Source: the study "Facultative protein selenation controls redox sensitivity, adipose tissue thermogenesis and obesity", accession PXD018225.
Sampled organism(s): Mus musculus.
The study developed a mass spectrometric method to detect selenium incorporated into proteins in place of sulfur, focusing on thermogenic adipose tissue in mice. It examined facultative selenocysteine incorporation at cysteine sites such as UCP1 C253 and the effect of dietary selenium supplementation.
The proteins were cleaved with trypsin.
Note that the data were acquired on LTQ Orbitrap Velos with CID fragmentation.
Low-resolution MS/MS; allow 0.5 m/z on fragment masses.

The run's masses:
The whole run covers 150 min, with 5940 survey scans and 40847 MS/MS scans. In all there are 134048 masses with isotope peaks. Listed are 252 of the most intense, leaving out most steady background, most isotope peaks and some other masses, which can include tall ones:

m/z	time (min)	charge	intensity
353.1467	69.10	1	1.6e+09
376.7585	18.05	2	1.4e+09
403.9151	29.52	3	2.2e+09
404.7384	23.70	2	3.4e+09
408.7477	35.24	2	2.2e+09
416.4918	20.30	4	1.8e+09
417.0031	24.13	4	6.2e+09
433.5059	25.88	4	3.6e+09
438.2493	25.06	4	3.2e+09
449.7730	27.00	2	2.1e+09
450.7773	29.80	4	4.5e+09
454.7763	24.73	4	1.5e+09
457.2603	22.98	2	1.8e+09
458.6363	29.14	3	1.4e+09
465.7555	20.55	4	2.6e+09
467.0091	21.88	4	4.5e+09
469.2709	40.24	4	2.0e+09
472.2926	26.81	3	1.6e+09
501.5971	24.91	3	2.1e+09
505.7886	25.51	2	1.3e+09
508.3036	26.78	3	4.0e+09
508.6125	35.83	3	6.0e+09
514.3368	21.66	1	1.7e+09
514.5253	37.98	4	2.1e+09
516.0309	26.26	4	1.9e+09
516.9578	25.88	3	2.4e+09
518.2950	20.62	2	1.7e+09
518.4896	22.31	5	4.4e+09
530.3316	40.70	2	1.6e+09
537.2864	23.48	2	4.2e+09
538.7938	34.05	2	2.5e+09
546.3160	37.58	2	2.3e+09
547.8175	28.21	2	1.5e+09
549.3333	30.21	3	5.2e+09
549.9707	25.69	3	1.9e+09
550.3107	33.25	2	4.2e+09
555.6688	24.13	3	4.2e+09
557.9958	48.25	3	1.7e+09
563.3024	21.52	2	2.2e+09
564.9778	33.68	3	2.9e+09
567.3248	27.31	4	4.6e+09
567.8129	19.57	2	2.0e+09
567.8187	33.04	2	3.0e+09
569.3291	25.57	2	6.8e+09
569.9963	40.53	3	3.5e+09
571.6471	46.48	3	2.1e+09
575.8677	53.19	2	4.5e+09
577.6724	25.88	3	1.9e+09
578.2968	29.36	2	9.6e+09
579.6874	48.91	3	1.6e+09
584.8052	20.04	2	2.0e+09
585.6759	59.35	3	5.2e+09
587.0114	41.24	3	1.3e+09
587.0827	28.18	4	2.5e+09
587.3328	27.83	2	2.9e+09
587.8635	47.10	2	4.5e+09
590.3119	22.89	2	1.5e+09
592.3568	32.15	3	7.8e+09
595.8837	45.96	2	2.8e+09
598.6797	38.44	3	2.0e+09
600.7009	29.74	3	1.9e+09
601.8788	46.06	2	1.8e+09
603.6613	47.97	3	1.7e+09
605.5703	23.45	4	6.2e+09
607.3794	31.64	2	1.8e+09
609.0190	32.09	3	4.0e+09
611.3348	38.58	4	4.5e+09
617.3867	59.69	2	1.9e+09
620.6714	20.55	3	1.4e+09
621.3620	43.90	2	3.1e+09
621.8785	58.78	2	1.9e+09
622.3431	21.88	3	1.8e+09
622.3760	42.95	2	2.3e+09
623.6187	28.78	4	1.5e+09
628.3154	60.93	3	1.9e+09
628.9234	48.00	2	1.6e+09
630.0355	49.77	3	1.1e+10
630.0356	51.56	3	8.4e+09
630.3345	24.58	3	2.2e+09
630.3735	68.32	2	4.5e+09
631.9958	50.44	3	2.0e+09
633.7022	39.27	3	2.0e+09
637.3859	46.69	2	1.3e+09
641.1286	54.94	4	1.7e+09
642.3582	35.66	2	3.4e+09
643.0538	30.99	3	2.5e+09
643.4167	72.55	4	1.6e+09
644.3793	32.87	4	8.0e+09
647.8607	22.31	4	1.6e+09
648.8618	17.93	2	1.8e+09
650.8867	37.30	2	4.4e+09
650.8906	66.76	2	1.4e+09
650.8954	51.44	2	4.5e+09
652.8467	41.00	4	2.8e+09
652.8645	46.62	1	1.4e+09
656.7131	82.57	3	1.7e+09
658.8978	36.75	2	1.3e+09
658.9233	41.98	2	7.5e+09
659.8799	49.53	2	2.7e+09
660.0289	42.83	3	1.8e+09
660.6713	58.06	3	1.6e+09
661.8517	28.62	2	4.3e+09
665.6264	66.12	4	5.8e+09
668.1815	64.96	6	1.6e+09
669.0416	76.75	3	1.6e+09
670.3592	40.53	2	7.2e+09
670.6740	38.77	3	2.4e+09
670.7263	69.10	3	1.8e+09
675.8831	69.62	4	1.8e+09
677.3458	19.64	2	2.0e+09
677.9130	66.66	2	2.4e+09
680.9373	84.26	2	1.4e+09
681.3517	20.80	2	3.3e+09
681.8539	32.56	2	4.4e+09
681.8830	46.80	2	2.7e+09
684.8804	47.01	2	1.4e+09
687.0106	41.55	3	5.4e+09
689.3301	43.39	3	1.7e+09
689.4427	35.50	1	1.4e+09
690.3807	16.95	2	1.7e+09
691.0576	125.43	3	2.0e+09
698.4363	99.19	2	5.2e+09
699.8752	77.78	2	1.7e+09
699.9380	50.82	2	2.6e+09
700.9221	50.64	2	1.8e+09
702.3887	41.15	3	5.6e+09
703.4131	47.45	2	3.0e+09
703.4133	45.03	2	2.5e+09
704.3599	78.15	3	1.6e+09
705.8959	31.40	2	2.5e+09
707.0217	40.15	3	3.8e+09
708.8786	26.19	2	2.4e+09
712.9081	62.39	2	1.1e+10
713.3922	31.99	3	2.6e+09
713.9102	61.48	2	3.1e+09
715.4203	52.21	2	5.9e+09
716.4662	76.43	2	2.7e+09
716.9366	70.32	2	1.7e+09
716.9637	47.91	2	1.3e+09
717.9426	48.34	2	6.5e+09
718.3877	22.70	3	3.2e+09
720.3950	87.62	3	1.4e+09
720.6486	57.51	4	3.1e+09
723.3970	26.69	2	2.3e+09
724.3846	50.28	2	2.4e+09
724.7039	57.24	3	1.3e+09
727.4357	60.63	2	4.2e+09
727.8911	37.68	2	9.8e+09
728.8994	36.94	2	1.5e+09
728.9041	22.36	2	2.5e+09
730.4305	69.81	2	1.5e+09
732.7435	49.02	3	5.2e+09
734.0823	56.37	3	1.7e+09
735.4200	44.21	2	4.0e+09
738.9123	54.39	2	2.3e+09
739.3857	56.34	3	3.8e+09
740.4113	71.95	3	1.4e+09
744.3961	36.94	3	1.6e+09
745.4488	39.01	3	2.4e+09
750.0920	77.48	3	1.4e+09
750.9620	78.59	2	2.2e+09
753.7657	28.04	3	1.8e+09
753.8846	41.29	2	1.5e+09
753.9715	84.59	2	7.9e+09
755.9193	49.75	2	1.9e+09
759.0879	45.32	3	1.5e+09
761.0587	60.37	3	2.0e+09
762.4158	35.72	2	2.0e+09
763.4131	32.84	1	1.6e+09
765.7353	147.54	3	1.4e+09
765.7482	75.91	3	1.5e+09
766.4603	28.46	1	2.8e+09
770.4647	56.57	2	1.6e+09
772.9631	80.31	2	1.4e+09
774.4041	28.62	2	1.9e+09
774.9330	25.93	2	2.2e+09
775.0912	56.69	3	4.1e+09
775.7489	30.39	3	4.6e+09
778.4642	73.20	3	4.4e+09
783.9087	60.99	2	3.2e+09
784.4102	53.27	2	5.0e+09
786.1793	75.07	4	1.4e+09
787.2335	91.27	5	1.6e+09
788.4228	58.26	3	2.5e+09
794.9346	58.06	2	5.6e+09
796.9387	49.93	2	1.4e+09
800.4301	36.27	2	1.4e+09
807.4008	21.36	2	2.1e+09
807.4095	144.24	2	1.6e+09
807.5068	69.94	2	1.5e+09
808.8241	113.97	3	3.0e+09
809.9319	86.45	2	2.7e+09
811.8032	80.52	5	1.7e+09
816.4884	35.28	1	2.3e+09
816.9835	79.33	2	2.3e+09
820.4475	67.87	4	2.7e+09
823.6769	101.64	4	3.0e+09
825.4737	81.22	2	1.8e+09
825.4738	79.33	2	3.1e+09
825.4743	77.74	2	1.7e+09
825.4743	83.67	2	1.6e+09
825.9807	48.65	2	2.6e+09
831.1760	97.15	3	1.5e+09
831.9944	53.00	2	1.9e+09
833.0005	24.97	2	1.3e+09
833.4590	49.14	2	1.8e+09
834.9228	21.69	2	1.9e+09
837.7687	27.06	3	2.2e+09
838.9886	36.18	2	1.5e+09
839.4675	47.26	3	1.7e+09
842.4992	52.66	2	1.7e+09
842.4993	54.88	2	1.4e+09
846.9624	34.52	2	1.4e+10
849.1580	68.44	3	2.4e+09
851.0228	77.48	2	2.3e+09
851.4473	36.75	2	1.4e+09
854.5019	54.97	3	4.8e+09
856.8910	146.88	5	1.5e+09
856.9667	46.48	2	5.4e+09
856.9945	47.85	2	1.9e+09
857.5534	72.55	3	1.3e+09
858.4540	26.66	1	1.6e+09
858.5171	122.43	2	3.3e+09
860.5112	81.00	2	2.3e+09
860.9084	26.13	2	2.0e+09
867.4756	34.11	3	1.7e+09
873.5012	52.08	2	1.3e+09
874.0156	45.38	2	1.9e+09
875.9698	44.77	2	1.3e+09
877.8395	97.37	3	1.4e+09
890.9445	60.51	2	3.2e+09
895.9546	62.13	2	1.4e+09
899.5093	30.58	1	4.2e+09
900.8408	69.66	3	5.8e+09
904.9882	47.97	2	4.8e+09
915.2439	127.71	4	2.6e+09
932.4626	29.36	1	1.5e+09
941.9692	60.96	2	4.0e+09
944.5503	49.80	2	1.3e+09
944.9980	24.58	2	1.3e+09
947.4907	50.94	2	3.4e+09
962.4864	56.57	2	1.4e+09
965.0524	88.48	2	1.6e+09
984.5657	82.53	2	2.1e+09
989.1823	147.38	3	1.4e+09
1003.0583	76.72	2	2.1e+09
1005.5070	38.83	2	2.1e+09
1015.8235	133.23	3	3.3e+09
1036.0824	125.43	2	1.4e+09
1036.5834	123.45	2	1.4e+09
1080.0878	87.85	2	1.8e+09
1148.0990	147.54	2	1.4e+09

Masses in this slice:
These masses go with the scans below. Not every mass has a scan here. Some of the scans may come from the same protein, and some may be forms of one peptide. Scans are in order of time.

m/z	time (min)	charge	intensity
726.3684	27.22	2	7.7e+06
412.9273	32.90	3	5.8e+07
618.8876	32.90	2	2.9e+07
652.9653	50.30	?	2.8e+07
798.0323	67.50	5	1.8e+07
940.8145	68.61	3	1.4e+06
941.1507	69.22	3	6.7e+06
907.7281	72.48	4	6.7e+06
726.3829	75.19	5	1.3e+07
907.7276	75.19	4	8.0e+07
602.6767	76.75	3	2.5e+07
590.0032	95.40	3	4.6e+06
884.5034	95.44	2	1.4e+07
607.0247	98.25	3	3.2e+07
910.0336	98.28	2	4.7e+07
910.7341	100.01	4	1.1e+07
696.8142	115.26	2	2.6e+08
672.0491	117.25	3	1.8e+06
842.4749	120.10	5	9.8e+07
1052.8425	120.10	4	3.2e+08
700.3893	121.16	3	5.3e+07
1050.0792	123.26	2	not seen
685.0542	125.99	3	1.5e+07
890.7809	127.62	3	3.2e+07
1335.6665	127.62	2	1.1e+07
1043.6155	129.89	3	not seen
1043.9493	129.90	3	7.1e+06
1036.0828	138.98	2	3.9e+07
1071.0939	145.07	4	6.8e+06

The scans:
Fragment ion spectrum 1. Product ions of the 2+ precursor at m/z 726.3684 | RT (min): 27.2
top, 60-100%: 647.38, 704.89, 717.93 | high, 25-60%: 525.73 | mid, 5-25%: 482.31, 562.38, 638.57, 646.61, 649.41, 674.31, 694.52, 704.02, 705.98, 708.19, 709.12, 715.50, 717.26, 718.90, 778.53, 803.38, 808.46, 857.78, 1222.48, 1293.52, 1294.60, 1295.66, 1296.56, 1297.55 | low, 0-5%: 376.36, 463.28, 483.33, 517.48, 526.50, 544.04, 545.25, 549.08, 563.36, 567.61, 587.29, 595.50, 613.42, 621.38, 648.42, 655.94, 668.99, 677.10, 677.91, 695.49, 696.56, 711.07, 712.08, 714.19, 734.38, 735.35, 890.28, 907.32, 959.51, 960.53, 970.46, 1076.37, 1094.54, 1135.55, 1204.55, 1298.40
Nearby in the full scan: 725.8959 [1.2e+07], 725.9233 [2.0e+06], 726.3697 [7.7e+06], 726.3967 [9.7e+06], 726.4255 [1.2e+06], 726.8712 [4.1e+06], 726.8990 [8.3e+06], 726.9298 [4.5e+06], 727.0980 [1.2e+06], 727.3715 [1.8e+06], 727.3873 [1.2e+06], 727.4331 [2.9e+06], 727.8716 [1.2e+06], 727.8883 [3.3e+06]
Fragment matches: y1 = 376.36, y2 = 562.38, y3 = 649.41, y4 = 778.53, y6 = 1135.55, b3 = 674.31, b4 = 803.38, b6 = 1076.37, precursor-H2O²⁺ = 717.26, y2 13C = 563.36
Peptide: (tmt)-SC(nem)EESWK(tmt) [99%]

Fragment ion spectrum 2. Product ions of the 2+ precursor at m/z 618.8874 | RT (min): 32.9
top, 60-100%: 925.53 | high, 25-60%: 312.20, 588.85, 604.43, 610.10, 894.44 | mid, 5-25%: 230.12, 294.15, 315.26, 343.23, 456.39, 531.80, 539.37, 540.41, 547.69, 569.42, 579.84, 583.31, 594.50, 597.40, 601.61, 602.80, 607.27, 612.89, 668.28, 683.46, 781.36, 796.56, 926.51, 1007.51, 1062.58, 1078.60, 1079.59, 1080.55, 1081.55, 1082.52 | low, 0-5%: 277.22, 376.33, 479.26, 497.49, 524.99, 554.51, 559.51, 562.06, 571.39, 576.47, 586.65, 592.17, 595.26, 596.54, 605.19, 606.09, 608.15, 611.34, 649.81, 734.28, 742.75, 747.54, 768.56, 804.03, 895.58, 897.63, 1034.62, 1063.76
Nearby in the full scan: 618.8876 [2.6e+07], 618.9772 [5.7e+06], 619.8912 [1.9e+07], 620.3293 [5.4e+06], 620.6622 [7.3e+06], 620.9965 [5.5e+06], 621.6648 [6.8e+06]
Fragment matches: y2 = 312.20, y5 = 668.28, y6 = 781.36, y7 = 894.44, b1 = 343.23, b2 = 456.39, b3 = 569.42, b4 = 683.46, b5 = 796.56, b6 = 925.53, b7 = 1062.58, b7²⁺ = 531.80, y2-H2O = 294.15, a1 = 315.26, a5 = 768.56, a7 = 1034.62, precursor-H2O²⁺ = 610.10, y7 13C = 895.58, b6 13C = 926.51, b7 13C = 1063.76
Peptide: (tmt)-ILLNIEHR [99%]

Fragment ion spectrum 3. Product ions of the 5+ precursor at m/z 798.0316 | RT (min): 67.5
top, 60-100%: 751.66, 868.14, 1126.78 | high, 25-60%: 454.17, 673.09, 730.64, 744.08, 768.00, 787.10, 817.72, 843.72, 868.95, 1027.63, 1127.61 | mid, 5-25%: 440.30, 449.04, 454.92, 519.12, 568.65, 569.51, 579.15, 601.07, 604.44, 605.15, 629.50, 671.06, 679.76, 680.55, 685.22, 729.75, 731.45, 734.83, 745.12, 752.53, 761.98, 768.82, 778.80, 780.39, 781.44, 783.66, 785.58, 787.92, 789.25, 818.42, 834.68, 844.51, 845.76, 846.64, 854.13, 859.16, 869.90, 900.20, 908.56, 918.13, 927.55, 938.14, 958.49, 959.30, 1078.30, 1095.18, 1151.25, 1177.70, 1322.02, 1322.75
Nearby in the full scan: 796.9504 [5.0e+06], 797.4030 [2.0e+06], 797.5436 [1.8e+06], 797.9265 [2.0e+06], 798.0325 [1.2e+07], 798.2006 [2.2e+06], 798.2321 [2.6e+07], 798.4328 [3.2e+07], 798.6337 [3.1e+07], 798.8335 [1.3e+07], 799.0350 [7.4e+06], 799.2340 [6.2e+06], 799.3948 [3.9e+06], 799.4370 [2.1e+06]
Fragment matches: y7²⁺ = 604.44, y8²⁺ = 673.09, y9²⁺ = 730.64, y10²⁺ = 787.10, y11²⁺ = 843.72, y12²⁺ = 900.20, y14²⁺ = 1078.30, y15²⁺ = 1126.78, y15³⁺ = 751.66, b3²⁺ = 440.30, b6²⁺ = 601.07, b7²⁺ = 629.50, b9²⁺ = 744.08, b10²⁺ = 817.72, b11²⁺ = 868.14, b15²⁺ = 1151.25, b18²⁺ = 1322.02
Peptide: (tmt)-K(tmt)YESAYGTQFTPC(nem)QLLLDHANN(deam)SSK(tmt)K(tmt) [55%] / (tmt)-K(tmt)YESAYGTQFTPC(nem)QLLLDHAN(deam)NSSK(tmt)K(tmt) [25%] / something else [20%]
Localization is not certain.

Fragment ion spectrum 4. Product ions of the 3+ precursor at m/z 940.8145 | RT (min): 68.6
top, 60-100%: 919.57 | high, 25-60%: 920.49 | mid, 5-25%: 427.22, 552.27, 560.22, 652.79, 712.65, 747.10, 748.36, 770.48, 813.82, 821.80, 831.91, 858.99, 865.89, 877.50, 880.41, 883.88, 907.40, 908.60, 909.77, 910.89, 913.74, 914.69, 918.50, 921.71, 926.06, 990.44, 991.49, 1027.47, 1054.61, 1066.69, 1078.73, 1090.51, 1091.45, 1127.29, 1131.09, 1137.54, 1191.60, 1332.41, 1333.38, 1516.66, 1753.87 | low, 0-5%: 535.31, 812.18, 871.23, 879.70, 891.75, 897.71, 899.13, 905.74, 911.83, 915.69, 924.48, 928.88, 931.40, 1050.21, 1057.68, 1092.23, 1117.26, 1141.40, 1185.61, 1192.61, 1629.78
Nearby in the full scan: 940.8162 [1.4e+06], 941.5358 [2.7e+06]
Fragment matches: y4 = 552.27, y7 = 907.40, y8 = 1054.61, y9 = 1191.60, y10²⁺ = 652.79, y14²⁺ = 865.89, b5 = 748.36, b6 = 877.50, b8 = 1090.51, b12 = 1516.66, b13 = 1629.78, b14²⁺ = 883.88, b17²⁺ = 1078.73, b19²⁺ = 1185.61, y4-NH3 = 535.31, b8 13C = 1091.45, y9 13C = 1192.61
Peptide: (tmt)-IQGGYENVPTIDIHM(ox)NQITFER [99%]

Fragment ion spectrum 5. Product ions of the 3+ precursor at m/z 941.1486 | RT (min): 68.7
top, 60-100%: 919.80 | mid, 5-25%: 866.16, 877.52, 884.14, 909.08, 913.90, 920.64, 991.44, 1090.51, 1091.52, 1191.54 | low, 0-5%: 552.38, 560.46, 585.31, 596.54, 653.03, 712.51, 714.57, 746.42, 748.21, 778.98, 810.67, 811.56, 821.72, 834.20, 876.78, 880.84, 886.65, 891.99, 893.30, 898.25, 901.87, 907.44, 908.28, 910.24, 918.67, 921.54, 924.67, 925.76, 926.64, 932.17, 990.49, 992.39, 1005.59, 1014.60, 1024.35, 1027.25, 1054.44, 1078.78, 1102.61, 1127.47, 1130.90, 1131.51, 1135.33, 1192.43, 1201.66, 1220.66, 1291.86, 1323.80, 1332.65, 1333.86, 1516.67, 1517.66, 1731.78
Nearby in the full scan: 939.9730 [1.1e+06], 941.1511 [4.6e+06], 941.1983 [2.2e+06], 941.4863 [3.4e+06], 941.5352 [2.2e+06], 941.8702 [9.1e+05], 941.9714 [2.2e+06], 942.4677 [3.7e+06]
Fragment matches: y4 = 552.38, y7 = 907.44, y8 = 1054.44, y9 = 1191.54, y14²⁺ = 866.16, b4 = 585.31, b6 = 877.52, b7 = 991.44, b8 = 1090.51, b12 = 1516.67, b16²⁺ = 1014.60, b21²⁺ = 1323.80, b7 13C = 992.39, b8 13C = 1091.52, y9 13C = 1192.43, b12 13C = 1517.66
Peptide: (tmt)-IQGGYENVPTIDIHM(ox)NQITFER picked at isotope +1 [99%]

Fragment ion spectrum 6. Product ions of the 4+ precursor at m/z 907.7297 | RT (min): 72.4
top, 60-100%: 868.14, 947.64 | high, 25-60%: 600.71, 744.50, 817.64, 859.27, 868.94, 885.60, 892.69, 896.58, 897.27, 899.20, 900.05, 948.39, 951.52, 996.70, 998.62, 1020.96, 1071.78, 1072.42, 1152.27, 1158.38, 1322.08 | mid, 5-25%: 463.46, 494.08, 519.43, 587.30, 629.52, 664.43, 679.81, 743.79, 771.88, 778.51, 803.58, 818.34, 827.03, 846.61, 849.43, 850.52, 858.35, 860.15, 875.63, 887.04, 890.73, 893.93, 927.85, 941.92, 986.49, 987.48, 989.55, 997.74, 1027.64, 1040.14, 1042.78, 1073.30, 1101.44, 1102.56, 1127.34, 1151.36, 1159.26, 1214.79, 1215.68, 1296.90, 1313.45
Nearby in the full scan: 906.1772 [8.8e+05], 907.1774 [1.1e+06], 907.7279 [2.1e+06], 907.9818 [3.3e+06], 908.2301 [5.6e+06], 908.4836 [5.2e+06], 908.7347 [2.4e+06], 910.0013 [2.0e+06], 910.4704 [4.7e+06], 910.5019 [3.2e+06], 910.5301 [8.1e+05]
Fragment matches: y2 = 463.46, y4 = 664.43, y5 = 778.51, y6 = 849.43, y7 = 986.49, y8 = 1101.44, y13²⁺ = 899.20, y14²⁺ = 947.64, y16²⁺ = 1071.78, b1 = 587.30, b5²⁺ = 519.43, b7²⁺ = 629.52, b8²⁺ = 679.81, b10²⁺ = 817.64, b11²⁺ = 868.14, b15²⁺ = 1151.36, b18²⁺ = 1322.08, y19²⁺ or y9 = 1214.79
Peptide: (tmt)-K(tmt)YESAYGTQFTPC(nem)QLLLDHANNSSK(tmt) [99%]

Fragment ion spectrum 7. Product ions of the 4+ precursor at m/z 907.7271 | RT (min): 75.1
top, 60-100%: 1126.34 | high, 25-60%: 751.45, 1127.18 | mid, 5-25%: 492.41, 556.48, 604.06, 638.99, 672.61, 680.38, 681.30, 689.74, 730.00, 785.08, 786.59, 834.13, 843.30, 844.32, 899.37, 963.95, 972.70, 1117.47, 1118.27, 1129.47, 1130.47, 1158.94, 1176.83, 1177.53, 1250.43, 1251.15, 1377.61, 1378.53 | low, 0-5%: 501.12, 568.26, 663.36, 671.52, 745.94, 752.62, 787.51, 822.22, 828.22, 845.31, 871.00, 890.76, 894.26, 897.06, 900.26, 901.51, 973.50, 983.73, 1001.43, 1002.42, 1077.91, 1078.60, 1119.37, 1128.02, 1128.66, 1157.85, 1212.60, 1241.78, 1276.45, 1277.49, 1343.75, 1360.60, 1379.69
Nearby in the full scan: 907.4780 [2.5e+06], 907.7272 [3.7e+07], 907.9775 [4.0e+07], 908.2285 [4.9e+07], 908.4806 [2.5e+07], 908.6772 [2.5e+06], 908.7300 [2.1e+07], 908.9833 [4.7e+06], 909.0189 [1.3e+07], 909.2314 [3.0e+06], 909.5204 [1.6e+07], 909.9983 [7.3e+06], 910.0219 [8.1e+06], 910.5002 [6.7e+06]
Fragment matches: y8 = 1343.75, y8²⁺ = 672.61, y9²⁺ = 730.00, y10²⁺ = 786.59, y15²⁺ = 1126.34, y15³⁺ = 751.45, y16²⁺ = 1176.83, y16³⁺ = 785.08, y17²⁺ = 1250.43, b4 = 680.38, b5 = 843.30, b7 = 1001.43, b8 = 1129.47, b9 = 1276.45, b9²⁺ = 638.99, b10 = 1377.61, b10-NH3 = 1360.60, b4 13C = 681.30, b5 13C = 844.32, b9 13C = 1277.49, b10 13C = 1378.53
Peptide: (tmt)-YESAYGTQFTPC(nem)QLLLDHANNSSK(tmt)K(tmt) [99%]

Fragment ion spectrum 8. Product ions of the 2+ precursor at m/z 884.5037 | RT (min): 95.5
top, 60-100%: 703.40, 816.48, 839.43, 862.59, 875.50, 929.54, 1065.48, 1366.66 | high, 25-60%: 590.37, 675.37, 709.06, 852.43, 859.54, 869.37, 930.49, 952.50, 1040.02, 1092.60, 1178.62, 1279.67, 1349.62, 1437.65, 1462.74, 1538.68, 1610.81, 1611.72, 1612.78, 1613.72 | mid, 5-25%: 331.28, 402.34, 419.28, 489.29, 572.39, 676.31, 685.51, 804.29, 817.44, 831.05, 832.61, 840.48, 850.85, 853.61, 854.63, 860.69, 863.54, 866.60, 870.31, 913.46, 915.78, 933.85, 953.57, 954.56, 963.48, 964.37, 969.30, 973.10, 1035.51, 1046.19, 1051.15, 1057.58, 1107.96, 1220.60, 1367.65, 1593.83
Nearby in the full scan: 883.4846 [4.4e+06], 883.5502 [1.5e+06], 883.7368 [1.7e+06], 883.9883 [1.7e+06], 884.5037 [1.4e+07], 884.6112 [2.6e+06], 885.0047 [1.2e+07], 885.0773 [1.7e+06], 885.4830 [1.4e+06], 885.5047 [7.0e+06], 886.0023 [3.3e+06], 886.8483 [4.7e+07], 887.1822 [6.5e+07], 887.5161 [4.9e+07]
Fragment matches: y3 = 419.28, y5 = 676.31, y6 = 839.43, y7 = 952.50, y8 = 1065.48, y9 = 1178.62, y10 = 1279.67, y11 = 1366.66, y12 = 1437.65, b1 = 331.28, b2 = 402.34, b3 = 489.29, b4 = 590.37, b5 = 703.40, b6 = 816.48, b7 = 929.54, b8 = 1092.60, b9 = 1220.60, b11 = 1462.74, b12 = 1593.83, b4-H2O = 572.39, b5-H2O = 685.51, a5 = 675.37, precursor-H2O²⁺ = 875.50, b6 13C = 817.44, y6 13C = 840.48, b7 13C = 930.49, y7 13C = 953.57, y11 13C = 1367.65
Peptide: (tmt)-TASTLLLYQELMR [99%]

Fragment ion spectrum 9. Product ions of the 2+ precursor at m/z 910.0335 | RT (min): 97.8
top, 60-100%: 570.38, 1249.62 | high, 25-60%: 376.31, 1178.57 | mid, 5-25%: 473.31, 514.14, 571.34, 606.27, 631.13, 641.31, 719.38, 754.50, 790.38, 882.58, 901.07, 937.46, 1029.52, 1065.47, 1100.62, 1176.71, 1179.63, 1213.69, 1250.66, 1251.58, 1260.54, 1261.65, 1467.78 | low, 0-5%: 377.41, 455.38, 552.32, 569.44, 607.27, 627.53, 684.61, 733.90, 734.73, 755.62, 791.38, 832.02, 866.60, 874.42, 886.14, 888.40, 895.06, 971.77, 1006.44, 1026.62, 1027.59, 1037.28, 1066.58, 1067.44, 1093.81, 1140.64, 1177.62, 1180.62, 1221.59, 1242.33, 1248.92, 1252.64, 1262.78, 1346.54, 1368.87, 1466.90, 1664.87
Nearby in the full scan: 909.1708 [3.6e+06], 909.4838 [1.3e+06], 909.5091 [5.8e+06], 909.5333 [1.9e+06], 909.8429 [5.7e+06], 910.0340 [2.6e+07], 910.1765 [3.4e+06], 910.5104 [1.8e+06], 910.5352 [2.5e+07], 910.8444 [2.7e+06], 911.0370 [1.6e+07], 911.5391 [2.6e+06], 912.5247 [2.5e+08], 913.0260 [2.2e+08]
Fragment matches: y1 = 376.31, y2 = 473.31, y3 = 570.38, y4 = 641.31, y5 = 754.50, y6 = 882.58, y7 = 1029.52, y8 = 1100.62, y9 = 1213.69, b4 = 606.27, b5 = 719.38, b6 = 790.38, b7 = 937.46, b8 = 1065.47, b9 = 1178.57, b10 = 1249.62, y3-H2O = 552.32, precursor-H2O²⁺ = 901.07, y1 13C = 377.41, y3 13C = 571.34, b4 13C = 607.27, y5 13C = 755.62, b6 13C = 791.38, b8 13C = 1066.58, b9 13C = 1179.63, b10 13C = 1250.66
Peptide: (tmt)-GGFDLAFQLAPPK(tmt) [99%]

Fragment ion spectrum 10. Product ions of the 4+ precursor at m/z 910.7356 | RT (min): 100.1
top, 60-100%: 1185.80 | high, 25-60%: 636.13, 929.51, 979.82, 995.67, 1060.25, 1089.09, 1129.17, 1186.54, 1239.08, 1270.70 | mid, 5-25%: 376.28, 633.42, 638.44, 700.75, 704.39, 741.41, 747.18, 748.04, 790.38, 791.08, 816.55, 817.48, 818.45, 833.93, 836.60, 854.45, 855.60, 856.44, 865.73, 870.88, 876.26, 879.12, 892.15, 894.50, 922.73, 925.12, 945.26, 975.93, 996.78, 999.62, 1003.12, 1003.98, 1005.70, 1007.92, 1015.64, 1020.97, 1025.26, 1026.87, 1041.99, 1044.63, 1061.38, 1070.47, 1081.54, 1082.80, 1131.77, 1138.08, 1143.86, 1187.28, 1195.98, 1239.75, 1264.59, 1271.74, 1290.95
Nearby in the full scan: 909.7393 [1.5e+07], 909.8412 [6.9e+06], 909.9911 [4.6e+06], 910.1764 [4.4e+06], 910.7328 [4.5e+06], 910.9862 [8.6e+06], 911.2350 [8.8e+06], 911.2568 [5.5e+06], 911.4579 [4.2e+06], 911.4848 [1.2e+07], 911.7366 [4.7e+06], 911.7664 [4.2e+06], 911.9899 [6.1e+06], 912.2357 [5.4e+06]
Fragment matches: y1 = 376.28, y4 = 633.42, y5 = 704.39, y10²⁺ = 636.13, y15²⁺ = 879.12, y16²⁺ = 922.73, b15²⁺ = 999.62, b18²⁺ = 1129.17, b19²⁺ = 1185.80, b21²⁺ = 1290.95, b6-H2O = 856.44, y10 or y21²⁺ = 1270.70
Peptide: (tmt)-EVESVTPEHC(nem)IFASNTSALPIN(deam)QIAAVSK(tmt) [65%] / (tmt)-EVESVTPEHC(nem)IFASNTSALPINQ(deam)IAAVSK(tmt) [20%] / something else [15%]
Localization is not certain.

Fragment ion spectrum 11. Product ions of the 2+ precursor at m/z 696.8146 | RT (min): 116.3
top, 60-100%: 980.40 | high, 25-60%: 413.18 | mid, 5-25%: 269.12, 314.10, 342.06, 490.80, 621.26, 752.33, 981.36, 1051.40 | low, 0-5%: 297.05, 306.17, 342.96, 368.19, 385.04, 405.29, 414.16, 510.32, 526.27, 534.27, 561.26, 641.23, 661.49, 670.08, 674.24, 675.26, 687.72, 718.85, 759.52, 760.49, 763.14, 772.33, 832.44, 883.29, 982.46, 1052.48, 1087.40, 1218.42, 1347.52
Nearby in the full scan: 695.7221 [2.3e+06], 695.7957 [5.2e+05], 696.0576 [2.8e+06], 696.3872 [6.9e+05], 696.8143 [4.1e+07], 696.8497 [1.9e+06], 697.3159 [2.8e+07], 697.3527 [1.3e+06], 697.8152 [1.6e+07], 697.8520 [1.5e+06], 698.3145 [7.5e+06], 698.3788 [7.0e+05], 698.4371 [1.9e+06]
Fragment matches: y4 = 534.27, y5 = 621.26, y6 = 752.33, y8 = 980.40, y8²⁺ = 490.80, y9 = 1051.40, y9²⁺ = 526.27, b2 = 342.06, b3 = 413.18, b5 = 641.23, b6 = 772.33, b9 = 1087.40, b10 = 1218.42, a2 = 314.10, b3 13C = 414.16, y8 13C = 981.36, y9 13C = 1052.48
Peptide: C(nem)LAPMMSEVMR [99%]

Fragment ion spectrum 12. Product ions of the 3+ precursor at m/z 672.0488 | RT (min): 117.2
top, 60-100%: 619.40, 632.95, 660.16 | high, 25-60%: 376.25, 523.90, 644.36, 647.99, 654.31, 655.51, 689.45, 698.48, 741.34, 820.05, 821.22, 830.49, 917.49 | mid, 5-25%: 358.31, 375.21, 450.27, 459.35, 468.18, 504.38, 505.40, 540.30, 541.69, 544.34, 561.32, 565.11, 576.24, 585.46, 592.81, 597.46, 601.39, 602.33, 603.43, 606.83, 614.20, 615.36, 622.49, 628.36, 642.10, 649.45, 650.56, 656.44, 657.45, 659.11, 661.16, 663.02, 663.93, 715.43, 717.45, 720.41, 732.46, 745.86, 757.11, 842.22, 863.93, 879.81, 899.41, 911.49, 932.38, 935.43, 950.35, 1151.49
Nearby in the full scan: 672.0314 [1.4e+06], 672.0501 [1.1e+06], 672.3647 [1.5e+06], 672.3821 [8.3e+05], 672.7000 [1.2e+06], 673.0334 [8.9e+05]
Fragment matches: y1 = 376.25, y2 = 505.40, y3 = 619.40, y4 = 732.46, y6 = 932.38, y7²⁺ = 540.30, b6 = 935.43, b6²⁺ = 468.18, b8²⁺ = 585.46, b9²⁺ = 642.10, b10²⁺ = 698.48, b12²⁺ = 820.05, y1-H2O = 358.31, y3-H2O = 601.39, y3-NH3 = 602.33, y4-NH3 = 715.43, b9-H2O²⁺ = 632.95, b10-H2O²⁺ = 689.45
Peptide: (tmt)-VSLENYFSLLNEK(tmt) [90%]

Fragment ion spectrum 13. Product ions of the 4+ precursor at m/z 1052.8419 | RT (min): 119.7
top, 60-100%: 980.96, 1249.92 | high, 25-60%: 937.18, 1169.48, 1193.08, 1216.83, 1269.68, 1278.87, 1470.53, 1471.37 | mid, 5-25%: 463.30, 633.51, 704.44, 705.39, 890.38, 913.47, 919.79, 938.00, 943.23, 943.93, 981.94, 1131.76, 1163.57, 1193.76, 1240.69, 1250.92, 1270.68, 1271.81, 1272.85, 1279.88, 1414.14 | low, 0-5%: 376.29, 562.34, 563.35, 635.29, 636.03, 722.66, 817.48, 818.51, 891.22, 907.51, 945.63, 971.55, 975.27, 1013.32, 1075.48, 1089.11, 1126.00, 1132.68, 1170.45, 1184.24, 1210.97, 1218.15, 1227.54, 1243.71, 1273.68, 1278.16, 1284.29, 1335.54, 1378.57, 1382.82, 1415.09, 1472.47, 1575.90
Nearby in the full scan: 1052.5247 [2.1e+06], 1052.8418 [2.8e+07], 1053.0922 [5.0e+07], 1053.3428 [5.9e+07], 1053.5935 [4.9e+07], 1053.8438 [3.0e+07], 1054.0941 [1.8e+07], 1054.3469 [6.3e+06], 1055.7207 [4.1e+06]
Fragment matches: y1 = 376.29, y2 = 463.30, y3 = 562.34, y4 = 633.51, y5 = 704.44, y6 = 817.48, y7 = 945.63, y10 = 1269.68, y11 = 1382.82, b7 = 1243.71, b9²⁺ = 722.66, b18²⁺ = 1284.29, b21²⁺ = 1414.14, b21³⁺ = 943.23, b22²⁺ = 1470.53, b22³⁺ = 980.96, y5 13C = 705.39, y6 13C = 818.51, y10 13C = 1270.68
Peptide: (tmt)-VLK(tmt)EVESVTPEHC(nem)IFASNTSALPINQIAAVSK(tmt) [99%]

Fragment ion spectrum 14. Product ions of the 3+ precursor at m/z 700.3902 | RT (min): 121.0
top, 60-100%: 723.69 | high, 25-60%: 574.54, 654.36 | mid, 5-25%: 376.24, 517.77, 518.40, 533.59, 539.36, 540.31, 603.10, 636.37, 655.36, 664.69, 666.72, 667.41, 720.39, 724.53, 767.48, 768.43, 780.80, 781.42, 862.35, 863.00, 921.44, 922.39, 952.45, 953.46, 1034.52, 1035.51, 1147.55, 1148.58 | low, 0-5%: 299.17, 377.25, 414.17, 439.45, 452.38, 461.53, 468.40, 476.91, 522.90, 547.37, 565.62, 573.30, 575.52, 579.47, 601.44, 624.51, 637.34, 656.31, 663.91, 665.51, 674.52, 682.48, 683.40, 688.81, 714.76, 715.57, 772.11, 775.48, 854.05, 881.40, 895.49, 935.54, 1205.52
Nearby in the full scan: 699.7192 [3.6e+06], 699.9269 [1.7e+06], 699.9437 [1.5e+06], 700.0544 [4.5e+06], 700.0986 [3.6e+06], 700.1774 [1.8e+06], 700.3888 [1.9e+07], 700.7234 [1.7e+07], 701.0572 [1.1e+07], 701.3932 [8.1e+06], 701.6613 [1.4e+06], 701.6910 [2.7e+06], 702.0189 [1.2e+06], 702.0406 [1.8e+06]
Fragment matches: y1 = 376.24, y2 = 539.36, y3 = 654.36, y4 = 767.48, y5 = 895.49, y6 = 952.45, b3 = 573.30, b4 = 720.39, b6 = 921.44, b7 = 1034.52, b7²⁺ = 517.77, b8 = 1147.55, b8²⁺ = 574.54, b9²⁺ = 603.10, b11²⁺ = 723.69, b13²⁺ = 862.35, y3-H2O = 636.37, y6-NH3 = 935.54, y1 13C = 377.25, y2 13C = 540.31, y3 13C = 655.36, y4 13C = 768.43, y6 13C = 953.46, b8 13C = 1148.58
Peptide: (tmt)-DS(fo)IFSNLIGQLDYK(tmt) [80%] / something else [20%]

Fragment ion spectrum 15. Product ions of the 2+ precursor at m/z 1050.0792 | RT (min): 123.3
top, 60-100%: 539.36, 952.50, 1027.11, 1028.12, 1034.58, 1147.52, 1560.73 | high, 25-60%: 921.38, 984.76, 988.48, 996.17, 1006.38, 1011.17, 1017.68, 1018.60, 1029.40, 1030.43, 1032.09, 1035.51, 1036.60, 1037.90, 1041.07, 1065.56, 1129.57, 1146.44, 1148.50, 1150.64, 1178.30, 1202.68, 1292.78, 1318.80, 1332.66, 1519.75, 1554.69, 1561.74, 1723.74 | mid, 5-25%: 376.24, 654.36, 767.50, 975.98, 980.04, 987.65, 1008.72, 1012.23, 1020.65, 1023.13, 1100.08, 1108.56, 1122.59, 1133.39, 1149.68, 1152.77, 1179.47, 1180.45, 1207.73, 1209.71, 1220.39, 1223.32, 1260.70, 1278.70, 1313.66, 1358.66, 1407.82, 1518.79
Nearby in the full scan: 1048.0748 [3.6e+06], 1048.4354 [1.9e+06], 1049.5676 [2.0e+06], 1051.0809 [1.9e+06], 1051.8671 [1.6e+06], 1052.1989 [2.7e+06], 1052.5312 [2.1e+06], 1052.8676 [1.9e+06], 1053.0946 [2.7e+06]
Fragment matches: y1 = 376.24, y2 = 539.36, y3 = 654.36, y4 = 767.50, y6 = 952.50, y7 = 1065.56, y8 = 1178.30, y9 = 1292.78, y10 = 1407.82, y11 = 1554.69, b6 = 921.38, b7 = 1034.58, b8 = 1147.52, b10 = 1332.66, b12 = 1560.73, b13 = 1723.74, b8-H2O = 1129.57, precursor-H2O²⁺ = 1041.07, b7 13C = 1035.51, b8 13C = 1148.50, y8 13C = 1179.47, b12 13C = 1561.74
Peptide: (tmt)-DSIFS(fo)NLIGQLDYK(tmt) [85%] / something else [15%]

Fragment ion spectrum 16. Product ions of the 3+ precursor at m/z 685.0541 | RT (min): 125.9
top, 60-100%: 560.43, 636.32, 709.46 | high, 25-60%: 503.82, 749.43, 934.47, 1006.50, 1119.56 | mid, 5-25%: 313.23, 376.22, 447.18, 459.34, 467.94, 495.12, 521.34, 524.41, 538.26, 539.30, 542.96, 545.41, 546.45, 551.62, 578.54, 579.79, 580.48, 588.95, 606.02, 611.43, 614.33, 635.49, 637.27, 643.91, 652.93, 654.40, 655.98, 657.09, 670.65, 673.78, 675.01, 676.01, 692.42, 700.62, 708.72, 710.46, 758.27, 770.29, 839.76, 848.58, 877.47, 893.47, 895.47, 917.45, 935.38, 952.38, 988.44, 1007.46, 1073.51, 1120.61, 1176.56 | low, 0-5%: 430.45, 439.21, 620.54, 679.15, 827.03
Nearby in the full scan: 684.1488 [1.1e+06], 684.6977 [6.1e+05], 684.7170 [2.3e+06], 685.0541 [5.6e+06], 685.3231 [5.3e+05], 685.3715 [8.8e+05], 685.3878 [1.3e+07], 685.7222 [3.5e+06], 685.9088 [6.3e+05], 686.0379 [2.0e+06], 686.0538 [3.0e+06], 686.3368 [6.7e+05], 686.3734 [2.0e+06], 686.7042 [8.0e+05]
Fragment matches: y1 = 376.22, y2 = 539.30, y3 = 636.32, y4 = 749.43, y5 = 877.47, y5²⁺ = 439.21, y6 = 934.47, y6²⁺ = 467.94, y7²⁺ = 524.41, b3 = 545.41, b4 = 692.42, b6 = 893.47, b7 = 1006.50, b7²⁺ = 503.82, b8 = 1119.56, b8²⁺ = 560.43, b9 = 1176.56, b9²⁺ = 588.95, b10²⁺ = 652.93, b11²⁺ = 709.46, b12²⁺ = 758.27, y2-H2O = 521.34, y6-NH3 = 917.45, b9-H2O²⁺ = 579.79, b10-H2O²⁺ = 643.91, b11-H2O²⁺ = 700.62, y3 13C = 637.27, y6 13C = 935.38, b7 13C = 1007.46, b8 13C = 1120.61
Peptide: (tmt)-DSIFSNLIGQLD(-h2o)YK(tmt) [80%] / something else [20%]

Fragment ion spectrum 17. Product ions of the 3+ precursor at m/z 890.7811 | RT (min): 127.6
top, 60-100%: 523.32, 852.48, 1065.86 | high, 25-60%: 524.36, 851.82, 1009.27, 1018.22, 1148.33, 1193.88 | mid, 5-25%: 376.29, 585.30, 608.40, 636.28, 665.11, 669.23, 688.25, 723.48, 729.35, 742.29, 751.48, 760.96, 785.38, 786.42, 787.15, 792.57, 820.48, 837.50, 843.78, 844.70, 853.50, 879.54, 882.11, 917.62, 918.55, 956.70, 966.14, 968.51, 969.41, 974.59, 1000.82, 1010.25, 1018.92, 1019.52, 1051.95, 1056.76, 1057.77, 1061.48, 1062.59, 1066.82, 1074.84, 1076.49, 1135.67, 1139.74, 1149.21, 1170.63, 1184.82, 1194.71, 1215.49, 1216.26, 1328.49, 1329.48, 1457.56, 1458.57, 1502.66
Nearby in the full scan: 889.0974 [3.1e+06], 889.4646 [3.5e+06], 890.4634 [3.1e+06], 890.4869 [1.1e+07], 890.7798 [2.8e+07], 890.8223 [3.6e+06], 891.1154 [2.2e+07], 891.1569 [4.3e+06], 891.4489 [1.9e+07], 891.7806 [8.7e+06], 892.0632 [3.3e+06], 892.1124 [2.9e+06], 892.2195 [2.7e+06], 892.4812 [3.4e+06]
Fragment matches: y1 = 376.29, y2 = 523.32, y3 = 636.28, y4 = 723.48, y5 = 837.50, y6 = 968.51, b8 = 1215.49, b9 = 1328.49, b9²⁺ = 665.11, b10 = 1457.56, b11²⁺ = 786.42, b12²⁺ = 851.82, b13²⁺ = 917.62, b14²⁺ = 974.59, b15²⁺ = 1018.22, b16²⁺ = 1074.84, b17²⁺ = 1148.33, y5-NH3 = 820.48, b15-H2O²⁺ = 1009.27, b16-H2O²⁺ = 1065.86, y2 13C = 524.36, b9 13C = 1329.48, b10 13C = 1458.57
Peptide: (tmt)-ELQENQDEIENMMNSIFK(tmt) [99%]

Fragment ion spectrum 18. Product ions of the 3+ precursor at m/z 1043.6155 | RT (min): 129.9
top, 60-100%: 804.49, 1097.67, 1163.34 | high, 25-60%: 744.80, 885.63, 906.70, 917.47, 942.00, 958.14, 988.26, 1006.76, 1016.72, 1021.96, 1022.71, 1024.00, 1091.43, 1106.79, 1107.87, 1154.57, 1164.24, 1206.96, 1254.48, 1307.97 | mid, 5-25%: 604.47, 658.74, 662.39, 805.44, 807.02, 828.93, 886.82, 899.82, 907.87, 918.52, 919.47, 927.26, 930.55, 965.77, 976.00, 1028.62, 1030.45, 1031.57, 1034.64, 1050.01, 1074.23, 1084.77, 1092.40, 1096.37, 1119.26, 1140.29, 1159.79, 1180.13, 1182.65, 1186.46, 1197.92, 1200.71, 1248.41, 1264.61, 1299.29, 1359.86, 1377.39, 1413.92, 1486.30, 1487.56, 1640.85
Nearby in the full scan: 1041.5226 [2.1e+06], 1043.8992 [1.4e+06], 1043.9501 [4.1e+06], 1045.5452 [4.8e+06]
Fragment matches: y3 = 604.47, y5 = 804.49, y6 = 917.47, y7 = 1030.45, y10 = 1359.86, y13 = 1640.85, y19²⁺ = 1264.61, b9²⁺ = 744.80, b11²⁺ = 828.93, b12²⁺ = 885.63, b13²⁺ = 942.00, b14²⁺ = 1006.76, b15²⁺ = 1050.01, b16²⁺ = 1106.79, b17²⁺ = 1163.34, b18²⁺ = 1206.96, b16-H2O²⁺ = 1097.67, b18-H2O²⁺ = 1197.92, y5 13C = 805.44, y6 13C = 918.52
Peptide: (tmt)-ELEFQK(tmt)GPTPAILESLISINNK(tmt) [99%]

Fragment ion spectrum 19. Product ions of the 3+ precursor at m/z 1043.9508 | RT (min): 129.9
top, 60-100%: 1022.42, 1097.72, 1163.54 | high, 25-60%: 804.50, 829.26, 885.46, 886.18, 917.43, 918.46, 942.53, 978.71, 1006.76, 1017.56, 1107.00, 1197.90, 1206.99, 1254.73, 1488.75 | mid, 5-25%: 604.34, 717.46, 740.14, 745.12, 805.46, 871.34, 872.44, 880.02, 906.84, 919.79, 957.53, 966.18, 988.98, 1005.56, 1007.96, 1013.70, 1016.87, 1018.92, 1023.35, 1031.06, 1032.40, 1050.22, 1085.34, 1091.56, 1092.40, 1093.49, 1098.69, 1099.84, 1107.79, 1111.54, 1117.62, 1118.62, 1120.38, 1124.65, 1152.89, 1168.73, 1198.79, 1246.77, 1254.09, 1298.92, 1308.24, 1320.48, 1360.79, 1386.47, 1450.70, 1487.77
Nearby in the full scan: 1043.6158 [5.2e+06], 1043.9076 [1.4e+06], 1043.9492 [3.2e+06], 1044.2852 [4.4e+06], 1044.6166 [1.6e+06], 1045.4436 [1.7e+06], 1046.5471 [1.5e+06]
Fragment matches: y3 = 604.34, y4 = 717.46, y5 = 804.50, y6 = 917.43, y8 = 1117.62, y9 = 1246.77, y14²⁺ = 871.34, b9 = 1488.75, b9²⁺ = 745.12, b11²⁺ = 829.26, b12²⁺ = 885.46, b13²⁺ = 942.53, b14²⁺ = 1006.76, b15²⁺ = 1050.22, b16²⁺ = 1107.00, b17²⁺ = 1163.54, b18²⁺ = 1206.99, b16-H2O²⁺ = 1097.72, b20²⁺ or y20-H2O²⁺ = 1320.48, y5 13C = 805.46, y6 13C = 918.46, y8 13C = 1118.62
Peptide: (tmt)-ELEFQK(tmt)GPTPAILESLISINNK(tmt) picked at isotope +1 [99%]

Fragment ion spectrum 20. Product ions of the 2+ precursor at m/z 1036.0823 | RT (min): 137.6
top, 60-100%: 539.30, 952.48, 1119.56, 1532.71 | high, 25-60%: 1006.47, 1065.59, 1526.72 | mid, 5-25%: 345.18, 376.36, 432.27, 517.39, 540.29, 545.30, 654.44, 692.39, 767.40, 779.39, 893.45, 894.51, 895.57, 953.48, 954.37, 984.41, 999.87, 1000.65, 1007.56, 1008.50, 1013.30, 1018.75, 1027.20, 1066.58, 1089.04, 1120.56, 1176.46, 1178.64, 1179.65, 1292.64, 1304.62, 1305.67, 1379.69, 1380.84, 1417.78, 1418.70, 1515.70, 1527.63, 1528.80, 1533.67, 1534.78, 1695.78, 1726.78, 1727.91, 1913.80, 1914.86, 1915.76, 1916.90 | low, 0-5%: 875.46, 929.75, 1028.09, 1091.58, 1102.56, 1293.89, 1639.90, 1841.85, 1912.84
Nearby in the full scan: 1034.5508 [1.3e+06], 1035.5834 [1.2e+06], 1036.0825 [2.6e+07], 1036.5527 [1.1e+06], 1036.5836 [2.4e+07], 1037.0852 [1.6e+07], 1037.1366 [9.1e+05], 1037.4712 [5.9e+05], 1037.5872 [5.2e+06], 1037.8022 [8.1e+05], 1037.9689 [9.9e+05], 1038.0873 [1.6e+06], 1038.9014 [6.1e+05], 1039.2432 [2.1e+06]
Compared with scan 15, the neutral mass is about 27.99 Da lighter. Recurring here: that scan's y1, y2, y3, y4, y6, y7, y8 and y9. Shifted by that mass: that scan's b6 to 893.45, b7 to 1006.47, b8 to 1119.56, b10 to 1304.62, b12 to 1532.71.
Fragment matches: y1 = 376.36, y2 = 539.30, y3 = 654.44, y4 = 767.40, y5 = 895.57, y6 = 952.48, y7 = 1065.59, y8 = 1178.64, y9 = 1292.64, y10 = 1379.69, y11 = 1526.72, y12 = 1639.90, y13 = 1726.78, b1 = 345.18, b2 = 432.27, b3 = 545.30, b4 = 692.39, b5 = 779.39, b6 = 893.45, b7 = 1006.47, b8 = 1119.56, b9 = 1176.46, b10 = 1304.62, b11 = 1417.78, b12 = 1532.71, b13 = 1695.78, b6-H2O = 875.46, b8-NH3 = 1102.56, b12-NH3 = 1515.70, a3 = 517.39, a8 = 1091.58, precursor-H2O²⁺ = 1027.20, y2 13C = 540.29, b6 13C = 894.51, y6 13C = 953.48, b7 13C = 1007.56, y7 13C = 1066.58, b8 13C = 1120.56, y8 13C = 1179.65, b10 13C = 1305.67, y10 13C = 1380.84, b11 13C = 1418.70, y11 13C = 1527.63, b12 13C = 1533.67, y13 13C = 1727.91
Peptide: (tmt)-DSIFSNLIGQLDYK(tmt) [99%]

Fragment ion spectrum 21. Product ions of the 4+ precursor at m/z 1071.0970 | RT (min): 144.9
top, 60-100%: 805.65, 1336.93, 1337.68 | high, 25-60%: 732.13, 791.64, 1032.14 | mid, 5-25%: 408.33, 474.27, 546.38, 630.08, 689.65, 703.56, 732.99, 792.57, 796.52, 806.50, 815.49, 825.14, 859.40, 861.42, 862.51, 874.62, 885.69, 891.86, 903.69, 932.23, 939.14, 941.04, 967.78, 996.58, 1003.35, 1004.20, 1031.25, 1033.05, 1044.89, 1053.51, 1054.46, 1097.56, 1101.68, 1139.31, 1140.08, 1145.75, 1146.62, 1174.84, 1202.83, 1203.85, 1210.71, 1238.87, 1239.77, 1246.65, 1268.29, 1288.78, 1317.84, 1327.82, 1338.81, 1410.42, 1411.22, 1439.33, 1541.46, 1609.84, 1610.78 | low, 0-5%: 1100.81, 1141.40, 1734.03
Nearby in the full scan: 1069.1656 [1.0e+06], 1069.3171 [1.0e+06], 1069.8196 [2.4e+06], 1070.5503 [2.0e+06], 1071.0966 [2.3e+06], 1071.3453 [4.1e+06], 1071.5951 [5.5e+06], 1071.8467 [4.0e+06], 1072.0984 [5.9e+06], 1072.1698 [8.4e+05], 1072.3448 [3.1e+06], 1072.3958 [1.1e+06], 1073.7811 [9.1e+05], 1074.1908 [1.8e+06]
Fragment matches: y3 = 546.38, y6 = 861.42, y8 = 1097.56, y14²⁺ = 825.14, y15²⁺ = 874.62, y16²⁺ = 939.14, y17²⁺ = 996.58, y18²⁺ = 1032.14, y20²⁺ = 1139.31, y21²⁺ = 1174.84, y23²⁺ = 1238.87, y24³⁺ = 859.40, y25²⁺ = 1336.93, y25³⁺ = 891.86, y26²⁺ = 1410.42, y33²⁺ = 1734.03, b3 = 815.49, b3²⁺ = 408.33, b6 = 1100.81, b8²⁺ = 630.08, b9²⁺ = 703.56, b10²⁺ = 732.13, b11 = 1609.84, b11²⁺ = 805.65, b13²⁺ = 903.69, b14²⁺ = 932.23, b15²⁺ = 967.78, b16²⁺ = 1003.35, b17²⁺ = 1053.51, b19²⁺ = 1145.75, y25-H2O²⁺ = 1327.82, y6 13C = 862.51, b11 13C = 1610.78
Peptide: (tmt)-K(tmt)LDALTTGFGFPVGAATLADEVGVD(-h2o)VAQHVAEDLGK(tmt) [70%] / something else [30%]

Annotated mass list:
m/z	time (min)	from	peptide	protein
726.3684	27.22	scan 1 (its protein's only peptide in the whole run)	(tmt)-SC(nem)EESWK(tmt)	Kif1b (rests on one peptide)
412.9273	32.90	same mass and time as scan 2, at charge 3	(tmt)-ILLNIEHR	Mtor
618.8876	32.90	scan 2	(tmt)-ILLNIEHR	Mtor
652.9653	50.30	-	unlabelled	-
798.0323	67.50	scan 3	(tmt)-K(tmt)YESAYGTQFTPC(nem)QLLLDHANN(deam)SSK(tmt)K(tmt) (uncertain)	Hadha, if the peptide is right
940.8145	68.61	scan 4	(tmt)-IQGGYENVPTIDIHM(ox)NQITFER	Plod1
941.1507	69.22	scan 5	(tmt)-IQGGYENVPTIDIHM(ox)NQITFER picked at isotope +1	Plod1
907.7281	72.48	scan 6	(tmt)-K(tmt)YESAYGTQFTPC(nem)QLLLDHANNSSK(tmt)	Hadha
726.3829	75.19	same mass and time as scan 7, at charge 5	(tmt)-YESAYGTQFTPC(nem)QLLLDHANNSSK(tmt)K(tmt)	Hadha
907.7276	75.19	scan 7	(tmt)-YESAYGTQFTPC(nem)QLLLDHANNSSK(tmt)K(tmt)	Hadha
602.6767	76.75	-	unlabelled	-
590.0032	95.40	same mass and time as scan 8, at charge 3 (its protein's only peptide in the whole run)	(tmt)-TASTLLLYQELMR	Tbk1 (rests on one peptide)
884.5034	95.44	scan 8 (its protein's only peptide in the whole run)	(tmt)-TASTLLLYQELMR	Tbk1 (rests on one peptide)
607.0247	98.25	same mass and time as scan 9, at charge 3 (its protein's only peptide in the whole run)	(tmt)-GGFDLAFQLAPPK(tmt)	Ufsp2 (rests on one peptide)
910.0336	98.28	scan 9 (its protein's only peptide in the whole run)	(tmt)-GGFDLAFQLAPPK(tmt)	Ufsp2 (rests on one peptide)
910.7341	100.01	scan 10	(tmt)-EVESVTPEHC(nem)IFASNTSALPIN(deam)QIAAVSK(tmt) (site uncertain)	Hadha
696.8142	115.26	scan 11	C(nem)LAPMMSEVMR	Hadha
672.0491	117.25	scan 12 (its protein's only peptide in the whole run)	(tmt)-VSLENYFSLLNEK(tmt)	Tspan6 (rests on one peptide)
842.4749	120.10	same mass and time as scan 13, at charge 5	(tmt)-VLK(tmt)EVESVTPEHC(nem)IFASNTSALPINQIAAVSK(tmt)	Hadha
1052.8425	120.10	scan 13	(tmt)-VLK(tmt)EVESVTPEHC(nem)IFASNTSALPINQIAAVSK(tmt)	Hadha
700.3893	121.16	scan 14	(tmt)-DS(fo)IFSNLIGQLDYK(tmt) (uncertain)	Hadha, if the peptide is right
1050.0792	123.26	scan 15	(tmt)-DSIFS(fo)NLIGQLDYK(tmt)	Hadha
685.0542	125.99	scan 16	(tmt)-DSIFSNLIGQLD(-h2o)YK(tmt) (uncertain)	Hadha, if the peptide is right
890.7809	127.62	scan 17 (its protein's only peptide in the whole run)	(tmt)-ELQENQDEIENMMNSIFK(tmt)	Stag1 (rests on one peptide)
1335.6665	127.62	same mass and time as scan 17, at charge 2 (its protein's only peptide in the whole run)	(tmt)-ELQENQDEIENMMNSIFK(tmt)	Stag1 (rests on one peptide)
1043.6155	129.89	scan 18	(tmt)-ELEFQK(tmt)GPTPAILESLISINNK(tmt)	Mtor
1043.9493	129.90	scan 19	(tmt)-ELEFQK(tmt)GPTPAILESLISINNK(tmt) picked at isotope +1	Mtor
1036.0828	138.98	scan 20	(tmt)-DSIFSNLIGQLDYK(tmt)	Hadha
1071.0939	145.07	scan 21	(tmt)-K(tmt)LDALTTGFGFPVGAATLADEVGVD(-h2o)VAQHVAEDLGK(tmt) (uncertain)	Hadha, if the peptide is right

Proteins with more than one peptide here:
- Scans 2, 18 and 19: 2 peptides of Serine/threonine-protein kinase mTOR (Mtor, Q9JLN9). These scans cover residues 1401-1422 and 2259-2266 of its 2549 residues.
- Scans 6, 7, 10, 11, 13, 15 and 20: 6 peptides of Trifunctional enzyme subunit alpha, mitochondrial (Hadha, Q8BMS1). These scans cover residues 423-436, 458-489, 550-560 and 735-760 of its 763 residues. Scans 3, 14, 16 and 21 may belong here too.